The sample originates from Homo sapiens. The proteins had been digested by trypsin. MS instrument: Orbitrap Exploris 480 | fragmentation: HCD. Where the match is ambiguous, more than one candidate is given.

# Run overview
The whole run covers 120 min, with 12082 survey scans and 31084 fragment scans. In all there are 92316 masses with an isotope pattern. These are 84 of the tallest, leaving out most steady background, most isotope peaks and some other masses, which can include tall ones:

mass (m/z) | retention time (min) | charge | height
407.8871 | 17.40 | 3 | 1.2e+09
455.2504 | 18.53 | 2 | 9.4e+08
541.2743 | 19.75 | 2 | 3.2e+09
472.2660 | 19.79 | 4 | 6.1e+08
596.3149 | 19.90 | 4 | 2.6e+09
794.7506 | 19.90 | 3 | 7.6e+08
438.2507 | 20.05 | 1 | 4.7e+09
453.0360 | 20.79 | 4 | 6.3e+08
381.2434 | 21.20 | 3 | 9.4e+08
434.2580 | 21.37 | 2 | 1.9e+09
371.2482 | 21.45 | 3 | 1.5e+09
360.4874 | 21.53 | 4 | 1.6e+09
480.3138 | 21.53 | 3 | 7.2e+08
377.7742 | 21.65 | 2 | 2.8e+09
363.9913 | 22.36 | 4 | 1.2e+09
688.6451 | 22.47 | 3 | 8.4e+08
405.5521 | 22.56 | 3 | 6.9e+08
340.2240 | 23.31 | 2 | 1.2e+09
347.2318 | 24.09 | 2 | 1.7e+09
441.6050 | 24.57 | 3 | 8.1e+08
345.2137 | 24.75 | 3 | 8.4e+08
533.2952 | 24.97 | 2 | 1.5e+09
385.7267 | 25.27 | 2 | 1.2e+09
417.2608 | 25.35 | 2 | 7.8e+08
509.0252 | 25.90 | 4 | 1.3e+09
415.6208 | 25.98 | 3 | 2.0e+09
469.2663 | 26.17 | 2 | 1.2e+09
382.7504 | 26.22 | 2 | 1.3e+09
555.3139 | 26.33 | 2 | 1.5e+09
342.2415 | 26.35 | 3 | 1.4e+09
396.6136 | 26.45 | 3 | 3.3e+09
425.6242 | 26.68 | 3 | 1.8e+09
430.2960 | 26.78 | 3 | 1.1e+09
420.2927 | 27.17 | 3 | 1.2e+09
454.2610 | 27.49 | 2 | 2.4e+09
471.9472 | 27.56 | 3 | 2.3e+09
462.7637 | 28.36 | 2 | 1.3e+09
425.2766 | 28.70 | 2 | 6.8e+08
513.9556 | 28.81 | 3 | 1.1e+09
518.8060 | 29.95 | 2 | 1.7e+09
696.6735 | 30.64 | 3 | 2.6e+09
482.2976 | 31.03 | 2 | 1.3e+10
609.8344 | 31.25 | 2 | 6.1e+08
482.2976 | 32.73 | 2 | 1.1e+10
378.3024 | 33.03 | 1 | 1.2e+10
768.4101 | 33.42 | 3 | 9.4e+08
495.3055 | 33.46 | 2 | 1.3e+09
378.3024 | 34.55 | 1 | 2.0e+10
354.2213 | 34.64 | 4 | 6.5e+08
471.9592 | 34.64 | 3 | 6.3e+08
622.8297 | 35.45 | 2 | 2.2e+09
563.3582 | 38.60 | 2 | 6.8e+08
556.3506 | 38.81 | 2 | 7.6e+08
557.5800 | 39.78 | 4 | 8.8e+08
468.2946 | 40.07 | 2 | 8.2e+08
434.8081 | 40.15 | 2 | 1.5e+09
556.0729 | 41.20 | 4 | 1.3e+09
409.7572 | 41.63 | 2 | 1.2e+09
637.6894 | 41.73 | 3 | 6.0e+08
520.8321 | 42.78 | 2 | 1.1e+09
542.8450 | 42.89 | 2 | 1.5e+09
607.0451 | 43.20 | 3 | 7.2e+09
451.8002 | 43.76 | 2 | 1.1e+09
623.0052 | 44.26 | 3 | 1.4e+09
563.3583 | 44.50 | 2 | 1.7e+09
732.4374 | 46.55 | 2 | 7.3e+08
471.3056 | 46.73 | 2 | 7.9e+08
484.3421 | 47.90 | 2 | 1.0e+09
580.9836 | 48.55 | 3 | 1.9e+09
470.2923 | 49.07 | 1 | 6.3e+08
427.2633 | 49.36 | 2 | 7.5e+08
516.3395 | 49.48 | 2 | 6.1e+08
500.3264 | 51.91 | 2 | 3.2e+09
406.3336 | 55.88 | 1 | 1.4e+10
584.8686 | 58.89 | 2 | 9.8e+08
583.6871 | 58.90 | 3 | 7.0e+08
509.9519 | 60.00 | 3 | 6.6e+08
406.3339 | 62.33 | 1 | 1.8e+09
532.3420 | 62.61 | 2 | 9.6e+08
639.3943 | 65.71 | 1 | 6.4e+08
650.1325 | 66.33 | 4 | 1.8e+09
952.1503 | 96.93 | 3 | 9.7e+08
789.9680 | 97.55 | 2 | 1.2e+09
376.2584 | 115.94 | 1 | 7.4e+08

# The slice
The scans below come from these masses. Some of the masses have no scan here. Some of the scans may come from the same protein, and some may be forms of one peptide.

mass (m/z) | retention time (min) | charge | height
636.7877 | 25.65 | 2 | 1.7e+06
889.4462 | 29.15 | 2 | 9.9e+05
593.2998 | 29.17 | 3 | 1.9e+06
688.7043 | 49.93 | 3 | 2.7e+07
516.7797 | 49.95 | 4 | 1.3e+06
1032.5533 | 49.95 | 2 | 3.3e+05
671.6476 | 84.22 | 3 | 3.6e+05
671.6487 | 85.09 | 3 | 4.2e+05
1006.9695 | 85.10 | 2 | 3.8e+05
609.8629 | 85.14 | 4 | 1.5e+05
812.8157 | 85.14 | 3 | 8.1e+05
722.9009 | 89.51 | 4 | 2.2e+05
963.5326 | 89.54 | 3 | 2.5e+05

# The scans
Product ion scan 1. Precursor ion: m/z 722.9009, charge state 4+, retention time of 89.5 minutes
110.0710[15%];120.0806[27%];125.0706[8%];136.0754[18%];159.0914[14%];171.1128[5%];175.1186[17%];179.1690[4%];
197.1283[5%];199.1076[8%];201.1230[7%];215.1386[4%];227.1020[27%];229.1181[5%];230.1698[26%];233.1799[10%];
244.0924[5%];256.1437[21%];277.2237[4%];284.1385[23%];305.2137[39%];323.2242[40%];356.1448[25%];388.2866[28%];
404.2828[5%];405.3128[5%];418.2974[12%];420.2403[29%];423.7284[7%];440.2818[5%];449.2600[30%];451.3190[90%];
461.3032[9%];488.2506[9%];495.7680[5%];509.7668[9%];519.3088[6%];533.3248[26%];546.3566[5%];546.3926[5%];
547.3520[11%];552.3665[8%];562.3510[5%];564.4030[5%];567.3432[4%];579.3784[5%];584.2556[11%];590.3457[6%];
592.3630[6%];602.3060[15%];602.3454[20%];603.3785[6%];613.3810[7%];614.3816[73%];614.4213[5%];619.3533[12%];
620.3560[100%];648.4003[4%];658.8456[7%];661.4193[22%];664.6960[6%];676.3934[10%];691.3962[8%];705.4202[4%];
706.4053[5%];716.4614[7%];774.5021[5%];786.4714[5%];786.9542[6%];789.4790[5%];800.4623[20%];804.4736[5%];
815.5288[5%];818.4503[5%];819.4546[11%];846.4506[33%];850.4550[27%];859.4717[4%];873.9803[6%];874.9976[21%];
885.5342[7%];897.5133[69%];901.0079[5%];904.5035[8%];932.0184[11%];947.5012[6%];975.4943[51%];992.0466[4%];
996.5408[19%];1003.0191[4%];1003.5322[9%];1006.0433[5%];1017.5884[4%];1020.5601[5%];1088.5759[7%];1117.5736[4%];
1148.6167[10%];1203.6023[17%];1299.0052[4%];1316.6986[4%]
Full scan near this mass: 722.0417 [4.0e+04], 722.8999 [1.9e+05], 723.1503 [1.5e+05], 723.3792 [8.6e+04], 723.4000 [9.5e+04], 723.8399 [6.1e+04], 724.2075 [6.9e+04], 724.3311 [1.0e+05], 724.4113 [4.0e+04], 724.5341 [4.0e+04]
Best hit: (+304.21)-DISPEEIDLK(+304.21)NEPWYK(+304.21)
Conf.: very strong, 99%
Other possibilities: none found
Protein: Sorbin and SH3 domain-containing protein 1 (SORBS1, Q9BX66)
Annotation: 620.3560 = b3, 451.3190 = y1, 614.3816 = y2, 897.5133 = y4, 975.4943 = b6, 305.2137 = tag ion, 846.4506 = b5, 449.2600 = y4++, 420.2403 = b1, 227.1020 = internal PE, 533.3248 = b2, 356.1448 = internal PEE, 284.1385 = internal PW, 661.4193 = internal DLK(+304.21), 256.1437 = internal PW-CO, 874.9976 = b10++, 800.4623 = y3, 602.3454 = b3-H2O, 996.5408 = b12++, 136.0754 = Y immonium, 1203.6023 = b8, 159.0914 = W immonium, 932.0184 = b11++, 547.3520 = internal K(+304.21)N, 584.2556 = internal PEEID, 676.3934 = internal K(+304.21)NE, 199.1076 = internal PE-CO, 1088.5759 = b7, 201.1230 = internal IS, 947.5012 = a6, 592.3630 = a3, 786.9542 = y7++, 229.1181 = internal ID, 244.0924 = internal NE, 901.0079 = y9++, 546.3926 = internal LK(+304.21), 818.4503 = a5, 789.4790 = internal LK(+304.21)NE, 774.5021 = internal IDLK(+304.21), 1316.6986 = b9

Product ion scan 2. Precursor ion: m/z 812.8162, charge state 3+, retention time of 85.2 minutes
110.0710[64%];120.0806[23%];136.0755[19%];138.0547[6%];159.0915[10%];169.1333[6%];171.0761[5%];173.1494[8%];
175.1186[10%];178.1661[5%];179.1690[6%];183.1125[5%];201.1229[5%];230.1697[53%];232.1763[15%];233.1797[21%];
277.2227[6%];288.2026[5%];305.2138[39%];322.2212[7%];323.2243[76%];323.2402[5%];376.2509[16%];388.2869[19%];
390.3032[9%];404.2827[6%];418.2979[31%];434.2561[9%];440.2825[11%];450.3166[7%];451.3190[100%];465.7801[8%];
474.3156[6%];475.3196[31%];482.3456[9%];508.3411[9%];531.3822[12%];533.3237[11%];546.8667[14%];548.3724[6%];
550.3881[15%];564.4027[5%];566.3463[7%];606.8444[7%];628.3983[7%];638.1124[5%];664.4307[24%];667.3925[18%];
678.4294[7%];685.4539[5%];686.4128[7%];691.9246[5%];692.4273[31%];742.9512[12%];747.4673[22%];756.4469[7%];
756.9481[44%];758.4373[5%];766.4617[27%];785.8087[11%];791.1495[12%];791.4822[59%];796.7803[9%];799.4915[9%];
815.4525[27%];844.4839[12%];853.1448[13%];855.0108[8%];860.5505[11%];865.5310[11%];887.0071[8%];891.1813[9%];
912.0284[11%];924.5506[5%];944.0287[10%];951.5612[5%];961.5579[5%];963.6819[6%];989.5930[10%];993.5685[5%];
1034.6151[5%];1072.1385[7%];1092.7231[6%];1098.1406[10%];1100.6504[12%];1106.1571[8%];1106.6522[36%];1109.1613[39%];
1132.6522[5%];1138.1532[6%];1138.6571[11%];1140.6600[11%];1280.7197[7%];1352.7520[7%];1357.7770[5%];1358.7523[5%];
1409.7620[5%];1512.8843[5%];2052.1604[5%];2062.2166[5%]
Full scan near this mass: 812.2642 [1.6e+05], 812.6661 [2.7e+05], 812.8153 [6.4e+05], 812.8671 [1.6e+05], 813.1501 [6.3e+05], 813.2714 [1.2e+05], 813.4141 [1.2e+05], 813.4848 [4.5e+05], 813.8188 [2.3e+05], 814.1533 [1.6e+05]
Best hit: (+304.21)-LLK(+304.21)EYQELM(+15.99)NVK(+304.21)
Conf.: very strong, 99%
Other possibilities: none found
Protein: Keratin, type II cytoskeletal 6A (KRT6A, P02538) (or a close relative), a common contaminant
Annotation: 451.3190 = y1, 791.4822 = precursor-CH4SO+++, 756.9481 = b7++, 305.2138 = tag ion, 692.4273 = b6++, 418.2979 = b1, 664.4307 = y3, 747.4673 = y4-CH4SO, 136.0755 = Y immonium, 550.3881 = y2, 546.8667 = b4++, 531.3822 = b2, 860.5505 = y5-CH4SO, 989.5930 = y6-CH4SO, 944.0287 = b10++, 482.3456 = b3++, 390.3032 = a1, 887.0071 = b9++, 628.3983 = b5++, 1280.7197 = y8-CH4SO, 963.6819 = b3, 1092.7231 = b4, 993.5685 = b11++, 1409.7620 = y9-CH4SO, 924.5506 = y5, 1512.8843 = b7

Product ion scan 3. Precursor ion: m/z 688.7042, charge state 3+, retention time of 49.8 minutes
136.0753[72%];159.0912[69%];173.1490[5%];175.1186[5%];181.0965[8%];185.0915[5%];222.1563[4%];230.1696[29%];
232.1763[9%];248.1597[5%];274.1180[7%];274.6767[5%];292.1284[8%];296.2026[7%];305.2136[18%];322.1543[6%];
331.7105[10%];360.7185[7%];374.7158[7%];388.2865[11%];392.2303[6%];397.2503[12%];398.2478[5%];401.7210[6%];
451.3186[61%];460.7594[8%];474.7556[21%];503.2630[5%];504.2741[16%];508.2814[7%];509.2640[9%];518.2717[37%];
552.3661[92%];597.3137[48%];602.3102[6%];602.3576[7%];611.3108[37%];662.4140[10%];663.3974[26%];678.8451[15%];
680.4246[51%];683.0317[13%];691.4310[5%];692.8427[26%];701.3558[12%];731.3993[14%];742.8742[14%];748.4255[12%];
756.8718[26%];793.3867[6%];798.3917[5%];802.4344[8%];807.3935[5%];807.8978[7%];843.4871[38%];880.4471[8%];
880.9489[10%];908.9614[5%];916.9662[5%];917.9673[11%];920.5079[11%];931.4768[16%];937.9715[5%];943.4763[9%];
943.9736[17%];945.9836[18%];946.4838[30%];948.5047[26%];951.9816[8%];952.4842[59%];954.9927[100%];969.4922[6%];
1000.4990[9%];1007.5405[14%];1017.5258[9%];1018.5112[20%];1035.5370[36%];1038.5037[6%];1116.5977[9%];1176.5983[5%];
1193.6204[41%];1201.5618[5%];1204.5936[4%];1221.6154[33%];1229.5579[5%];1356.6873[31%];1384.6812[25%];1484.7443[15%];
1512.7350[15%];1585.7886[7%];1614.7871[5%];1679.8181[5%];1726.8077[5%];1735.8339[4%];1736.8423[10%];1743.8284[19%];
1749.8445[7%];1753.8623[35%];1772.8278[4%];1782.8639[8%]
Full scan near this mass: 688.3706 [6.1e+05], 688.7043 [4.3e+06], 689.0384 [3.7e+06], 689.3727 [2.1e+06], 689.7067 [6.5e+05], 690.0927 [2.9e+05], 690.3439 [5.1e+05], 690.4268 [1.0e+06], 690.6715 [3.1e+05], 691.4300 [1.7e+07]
Best hit: (+304.21)-SRAEAESWYQTK(+304.21)
Conf.: very strong, 99%
Other possibilities: none found
Protein: Keratin, type II cytoskeletal 6A (KRT6A, P02538) (or a close relative), a common contaminant
Annotation: 552.3661 = y2, 136.0753 = Y immonium, 159.0912 = W immonium, 451.3186 = y1, 680.4246 = y3, 1193.6204 = a8, 843.4871 = y4, 611.3108 = b8++, 518.2717 = b7++, 1035.5370 = b7, 1221.6154 = b8, 1356.6873 = a9, 692.8427 = b9++, 756.8718 = b10++, 663.3974 = y3-NH3, 948.5047 = b6, 1384.6812 = b9, 474.7556 = b6++, 1018.5112 = b7-NH3, 305.2136 = tag ion, 931.4768 = b6-NH3, 1484.7443 = a10, 1512.7350 = b10, 1007.5405 = a7, 731.3993 = b4-NH3, 683.0317 = precursor-NH3+++, 748.4255 = b4, 920.5079 = a6, 662.4140 = y3-H2O, 331.7105 = y3-H2O++, 1116.5977 = y6, 509.2640 = b7-H2O++, 1017.5258 = b7-H2O, 802.4344 = b5-NH3, 292.1284 = internal YQ, 374.7158 = b4++, 274.1180 = internal SW, 807.8978 = b11++ iso1, 602.3576 = b3-NH3, 602.3102 = b8-H2O++, 401.7210 = b5-NH3++, 807.3935 = b11++, 274.6767 = b2++, 798.3917 = b11-H2O++, 1204.5936 = b8-NH3

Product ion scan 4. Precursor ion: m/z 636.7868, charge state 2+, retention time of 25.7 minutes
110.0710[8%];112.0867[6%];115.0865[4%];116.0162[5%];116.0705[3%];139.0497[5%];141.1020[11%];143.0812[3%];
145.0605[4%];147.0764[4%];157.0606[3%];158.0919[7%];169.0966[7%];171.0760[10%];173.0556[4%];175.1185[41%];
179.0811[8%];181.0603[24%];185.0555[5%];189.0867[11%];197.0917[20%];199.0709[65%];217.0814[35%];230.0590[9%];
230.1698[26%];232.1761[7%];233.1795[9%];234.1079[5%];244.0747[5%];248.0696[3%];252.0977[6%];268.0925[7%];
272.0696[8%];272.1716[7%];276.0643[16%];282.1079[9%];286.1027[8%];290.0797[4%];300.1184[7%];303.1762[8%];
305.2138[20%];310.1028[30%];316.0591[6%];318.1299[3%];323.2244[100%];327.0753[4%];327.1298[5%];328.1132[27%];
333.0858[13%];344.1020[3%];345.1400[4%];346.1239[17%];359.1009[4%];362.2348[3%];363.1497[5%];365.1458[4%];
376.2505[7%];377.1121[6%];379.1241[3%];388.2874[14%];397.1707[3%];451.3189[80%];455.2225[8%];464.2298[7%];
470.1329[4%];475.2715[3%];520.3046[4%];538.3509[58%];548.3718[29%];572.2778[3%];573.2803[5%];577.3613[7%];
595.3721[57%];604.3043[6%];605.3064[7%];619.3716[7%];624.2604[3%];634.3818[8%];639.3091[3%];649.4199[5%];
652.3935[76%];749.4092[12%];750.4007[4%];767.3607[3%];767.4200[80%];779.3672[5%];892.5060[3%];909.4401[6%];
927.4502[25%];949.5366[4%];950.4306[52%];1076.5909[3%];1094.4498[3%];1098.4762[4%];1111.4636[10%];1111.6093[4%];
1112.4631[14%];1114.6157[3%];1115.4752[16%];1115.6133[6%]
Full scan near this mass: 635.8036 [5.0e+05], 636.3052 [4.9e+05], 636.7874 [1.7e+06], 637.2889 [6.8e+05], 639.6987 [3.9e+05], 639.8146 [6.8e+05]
Best hit: (+42.01)-SSEC(+57.02)DGGSK(+304.21)
Conf.: very strong, 99%
Other possibilities: none found
Protein: Sorbin and SH3 domain-containing protein 1 (SORBS1, Q9BX66)
Annotation: 451.3189 = y1, 767.4200 = y5, 652.3935 = y4, 199.0709 = b2-H2O, 538.3509 = y2, 595.3721 = y3, 217.0814 = b2, 328.1132 = b3-H2O, 927.4502 = y6, 305.2138 = tag ion, 346.1239 = b3, 276.0643 = internal C(+57.02)D, 333.0858 = internal C(+57.02)DG, 749.4092 = y5-H2O, 189.0867 = a2, 455.2225 = y6-H2O++, 272.0696 = internal EC(+57.02)-H2O, 634.3818 = y4-H2O, 464.2298 = y6++, 577.3613 = y3-H2O, 377.1121 = internal SEC(+57.02), 909.4401 = y6-H2O, 145.0605 = internal GS, 173.0556 = internal DG, 750.4007 = y5-NH3, 290.0797 = internal EC(+57.02), 359.1009 = internal SEC(+57.02)-H2O, 248.0696 = internal C(+57.02)D-CO, 318.1299 = a3

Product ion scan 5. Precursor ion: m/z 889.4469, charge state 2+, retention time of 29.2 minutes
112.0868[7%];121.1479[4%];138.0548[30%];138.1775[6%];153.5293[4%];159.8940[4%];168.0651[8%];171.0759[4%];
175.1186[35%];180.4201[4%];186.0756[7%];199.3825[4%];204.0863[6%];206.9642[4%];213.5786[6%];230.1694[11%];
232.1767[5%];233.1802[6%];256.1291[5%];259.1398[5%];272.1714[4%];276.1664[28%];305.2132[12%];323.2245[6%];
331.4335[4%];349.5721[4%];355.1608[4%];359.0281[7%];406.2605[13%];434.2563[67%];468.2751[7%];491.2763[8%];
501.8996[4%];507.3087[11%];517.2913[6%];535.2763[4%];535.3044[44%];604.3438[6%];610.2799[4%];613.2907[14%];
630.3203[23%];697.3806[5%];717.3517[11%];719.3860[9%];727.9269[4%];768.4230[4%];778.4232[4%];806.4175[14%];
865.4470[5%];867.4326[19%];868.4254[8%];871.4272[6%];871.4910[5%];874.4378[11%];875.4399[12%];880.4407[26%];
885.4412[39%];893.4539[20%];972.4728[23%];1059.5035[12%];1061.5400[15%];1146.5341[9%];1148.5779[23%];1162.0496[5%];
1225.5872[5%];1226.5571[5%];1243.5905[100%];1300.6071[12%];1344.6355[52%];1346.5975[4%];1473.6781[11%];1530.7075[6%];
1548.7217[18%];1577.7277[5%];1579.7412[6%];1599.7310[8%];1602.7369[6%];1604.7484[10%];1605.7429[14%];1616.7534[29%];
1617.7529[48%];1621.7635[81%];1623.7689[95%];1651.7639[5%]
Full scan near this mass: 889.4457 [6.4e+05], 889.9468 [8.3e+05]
Best hit: (+304.21)-ETPSSSPASPQETR
Conf.: very strong, 99%
Other possibilities: none found
Protein: Sorbin and SH3 domain-containing protein 1 (SORBS1, Q9BX66)
Annotation: 1243.5905 = y12, 434.2563 = b1, 1344.6355 = y13, 535.3044 = b2, 885.4412 = y8, 175.1186 = y1, 276.1664 = y2, 880.4407 = precursor-H2O++, 1148.5779 = b9, 972.4728 = y9, 630.3203 = y5, 893.4539 = b6, 867.4326 = y8-H2O, 1061.5400 = b8, 613.2907 = y5-NH3, 806.4175 = b5, 406.2605 = a1, 305.2132 = tag ion, 1059.5035 = y10, 875.4399 = b6-H2O, 717.3517 = y6, 507.3087 = a2, 719.3860 = b4, 1146.5341 = y11, 112.0868 = R-NH3 immonium, 517.2913 = b2-H2O, 1226.5571 = y12-NH3, 256.1291 = internal SPA, 1225.5872 = y12-H2O, 259.1398 = y2-NH3, 778.4232 = a5, 610.2799 = internal PASPQE, 355.1608 = internal PQE

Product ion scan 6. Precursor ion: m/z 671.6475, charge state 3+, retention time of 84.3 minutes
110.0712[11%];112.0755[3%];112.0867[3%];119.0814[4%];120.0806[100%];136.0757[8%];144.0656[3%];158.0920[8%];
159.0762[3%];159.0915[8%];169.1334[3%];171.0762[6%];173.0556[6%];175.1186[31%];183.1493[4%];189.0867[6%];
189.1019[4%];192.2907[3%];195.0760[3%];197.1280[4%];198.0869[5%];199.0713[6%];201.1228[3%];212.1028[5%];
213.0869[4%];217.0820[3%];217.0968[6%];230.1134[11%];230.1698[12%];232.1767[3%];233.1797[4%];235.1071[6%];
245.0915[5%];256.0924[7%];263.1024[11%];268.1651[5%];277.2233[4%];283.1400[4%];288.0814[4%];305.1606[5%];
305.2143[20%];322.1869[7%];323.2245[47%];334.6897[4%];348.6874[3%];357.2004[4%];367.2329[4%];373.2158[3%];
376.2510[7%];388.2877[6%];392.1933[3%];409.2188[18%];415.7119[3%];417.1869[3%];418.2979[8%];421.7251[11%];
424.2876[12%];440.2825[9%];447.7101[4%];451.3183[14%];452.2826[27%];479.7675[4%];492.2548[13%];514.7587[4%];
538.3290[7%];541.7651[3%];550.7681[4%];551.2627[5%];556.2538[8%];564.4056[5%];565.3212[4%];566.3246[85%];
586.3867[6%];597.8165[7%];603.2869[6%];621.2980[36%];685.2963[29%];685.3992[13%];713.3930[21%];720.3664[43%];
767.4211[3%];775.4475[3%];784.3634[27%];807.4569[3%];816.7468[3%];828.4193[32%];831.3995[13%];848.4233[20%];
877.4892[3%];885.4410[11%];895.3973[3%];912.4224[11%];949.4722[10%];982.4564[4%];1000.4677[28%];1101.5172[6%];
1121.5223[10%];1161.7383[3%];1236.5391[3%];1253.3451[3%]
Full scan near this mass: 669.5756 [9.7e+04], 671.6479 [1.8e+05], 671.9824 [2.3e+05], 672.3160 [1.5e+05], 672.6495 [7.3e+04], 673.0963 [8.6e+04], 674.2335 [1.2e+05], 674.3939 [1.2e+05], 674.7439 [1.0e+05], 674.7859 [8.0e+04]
Best hit: (+304.21)-FNFN(+0.98)GDTQVEM(+15.99)SFR
Conf.: very strong, 99%
Other possibilities: none found
Protein: Sorbin and SH3 domain-containing protein 1 (SORBS1, Q9BX66)
Annotation: 120.0806 = F immonium, 566.3246 = b2, 720.3664 = y6-CH4SO, 621.2980 = y5-CH4SO, 828.4193 = b4, 175.1186 = y1, 685.2963 = y5, 1000.4677 = b6, 784.3634 = y6, 452.2826 = b1, 713.3930 = b3, 305.2143 = tag ion, 848.4233 = y7-CH4SO, 409.2188 = y3, 685.3992 = a3, 492.2548 = y4-CH4SO, 424.2876 = a1, 885.4410 = b5, 230.1134 = internal TQ, 912.4224 = y7, 263.1024 = internal FN(+0.98), 1121.5223 = y10-CH4SO, 949.4722 = y8-CH4SO, 556.2538 = y4, 158.0920 = y1-NH3, 322.1869 = y2, 538.3290 = a2, 217.0968 = internal SF-H2O, 173.0556 = internal N(+0.98)G, 199.0713 = internal DT-H2O, 189.0867 = internal DT-CO, 235.1071 = internal SF, 1101.5172 = b7, 305.1606 = y2-NH3, 212.1028 = internal TQ-H2O, 982.4564 = b6-H2O, 447.7101 = y7-H2O++, 288.0814 = internal N(+0.98)GD, 217.0820 = internal DT, 1236.5391 = y11-CH4SO, 895.3973 = y7-NH3, 392.1933 = y3-NH3, 112.0867 = R-NH3 immonium

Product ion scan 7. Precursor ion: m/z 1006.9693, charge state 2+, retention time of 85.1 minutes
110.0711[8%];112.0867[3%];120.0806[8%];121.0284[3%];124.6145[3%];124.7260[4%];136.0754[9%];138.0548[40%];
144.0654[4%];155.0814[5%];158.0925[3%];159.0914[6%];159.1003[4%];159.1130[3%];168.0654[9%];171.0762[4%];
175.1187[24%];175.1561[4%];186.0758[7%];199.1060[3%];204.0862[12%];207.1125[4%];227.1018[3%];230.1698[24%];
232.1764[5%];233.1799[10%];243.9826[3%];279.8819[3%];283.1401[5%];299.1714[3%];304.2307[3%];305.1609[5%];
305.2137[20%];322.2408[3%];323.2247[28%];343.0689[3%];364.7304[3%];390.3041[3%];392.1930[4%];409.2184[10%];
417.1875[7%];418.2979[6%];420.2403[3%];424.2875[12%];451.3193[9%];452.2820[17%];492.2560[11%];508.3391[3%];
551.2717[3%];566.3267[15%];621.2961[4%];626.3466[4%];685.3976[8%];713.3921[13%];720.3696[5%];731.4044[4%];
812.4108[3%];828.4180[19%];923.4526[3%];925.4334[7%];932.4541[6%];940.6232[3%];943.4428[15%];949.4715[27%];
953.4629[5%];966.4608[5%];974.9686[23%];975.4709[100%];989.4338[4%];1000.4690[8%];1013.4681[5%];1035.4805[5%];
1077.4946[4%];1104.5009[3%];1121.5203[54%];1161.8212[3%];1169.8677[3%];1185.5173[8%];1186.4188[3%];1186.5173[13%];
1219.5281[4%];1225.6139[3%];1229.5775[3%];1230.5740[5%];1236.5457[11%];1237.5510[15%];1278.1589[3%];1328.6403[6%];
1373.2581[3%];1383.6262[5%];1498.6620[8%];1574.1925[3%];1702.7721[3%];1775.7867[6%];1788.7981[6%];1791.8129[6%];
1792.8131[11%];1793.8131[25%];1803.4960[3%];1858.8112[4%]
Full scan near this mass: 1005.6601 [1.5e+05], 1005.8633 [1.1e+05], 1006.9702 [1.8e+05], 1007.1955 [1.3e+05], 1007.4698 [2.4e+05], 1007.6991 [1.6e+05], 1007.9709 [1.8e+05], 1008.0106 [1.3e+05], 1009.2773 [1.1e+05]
Same neutral mass as scan 6, at another charge. Shared peaks include scan 6's b1, b2, b3, b4, b6, y1 and y3.
Best hit: (+304.21)-FNFN(+0.98)GDTQVEM(+15.99)SFR
Conf.: very strong, 98%
Other possibilities: none found
Protein: Sorbin and SH3 domain-containing protein 1 (SORBS1, Q9BX66)
Annotation: 1121.5203 = y10-CH4SO, 949.4715 = y8-CH4SO, 175.1187 = y1, 974.9686 = precursor-CH4SO++, 305.2137 = tag ion, 828.4180 = b4, 452.2820 = b1, 566.3267 = b2, 1237.5510 = y11-CH4SO iso1, 713.3921 = b3, 424.2875 = a1, 1236.5457 = y11-CH4SO, 492.2560 = y4-CH4SO, 409.2184 = y3, 1185.5173 = y10, 1000.4690 = b6, 120.0806 = F immonium, 685.3976 = a3, 1328.6403 = b9, 305.1609 = y2-NH3, 1013.4681 = y8, 720.3696 = y6-CH4SO, 621.2961 = y5-CH4SO, 392.1930 = y3-NH3, 1229.5775 = b8, 158.0925 = y1-NH3, 112.0867 = R-NH3 immonium

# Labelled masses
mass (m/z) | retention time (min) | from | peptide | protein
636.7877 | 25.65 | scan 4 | (+42.01)-SSEC(+57.02)DGGSK(+304.21) | SORBS1
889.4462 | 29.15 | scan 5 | (+304.21)-ETPSSSPASPQETR | SORBS1
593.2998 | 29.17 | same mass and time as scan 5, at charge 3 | (+304.21)-ETPSSSPASPQETR | SORBS1
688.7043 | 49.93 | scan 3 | (+304.21)-SRAEAESWYQTK(+304.21) | KRT6A (or a close relative), a contaminant
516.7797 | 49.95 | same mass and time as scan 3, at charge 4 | (+304.21)-SRAEAESWYQTK(+304.21) | KRT6A (or a close relative), a contaminant
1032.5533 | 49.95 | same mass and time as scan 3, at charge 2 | (+304.21)-SRAEAESWYQTK(+304.21) | KRT6A (or a close relative), a contaminant
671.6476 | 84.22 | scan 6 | (+304.21)-FNFN(+0.98)GDTQVEM(+15.99)SFR | SORBS1
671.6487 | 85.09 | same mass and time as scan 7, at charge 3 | (+304.21)-FNFN(+0.98)GDTQVEM(+15.99)SFR | SORBS1
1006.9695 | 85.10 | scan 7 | (+304.21)-FNFN(+0.98)GDTQVEM(+15.99)SFR | SORBS1
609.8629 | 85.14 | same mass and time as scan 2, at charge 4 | (+304.21)-LLK(+304.21)EYQELM(+15.99)NVK(+304.21) | KRT6A (or a close relative), a contaminant
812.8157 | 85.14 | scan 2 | (+304.21)-LLK(+304.21)EYQELM(+15.99)NVK(+304.21) | KRT6A (or a close relative), a contaminant
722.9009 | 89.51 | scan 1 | (+304.21)-DISPEEIDLK(+304.21)NEPWYK(+304.21) | SORBS1
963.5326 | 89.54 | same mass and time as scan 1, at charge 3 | (+304.21)-DISPEEIDLK(+304.21)NEPWYK(+304.21) | SORBS1

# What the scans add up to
- Scans 1, 4, 5, 6 and 7: 4 peptides of Sorbin and SH3 domain-containing protein 1 (SORBS1, Q9BX66). These scans cover residues 2-10, 81-94, 554-569 and 876-889 of its 1292 residues.
- Scans 2 and 3: 2 peptides of Keratin, type II cytoskeletal 6A (KRT6A, P02538), a common contaminant. These scans cover residues 348-359 and 444-455 of its 564 residues. Each could also come from a close relative.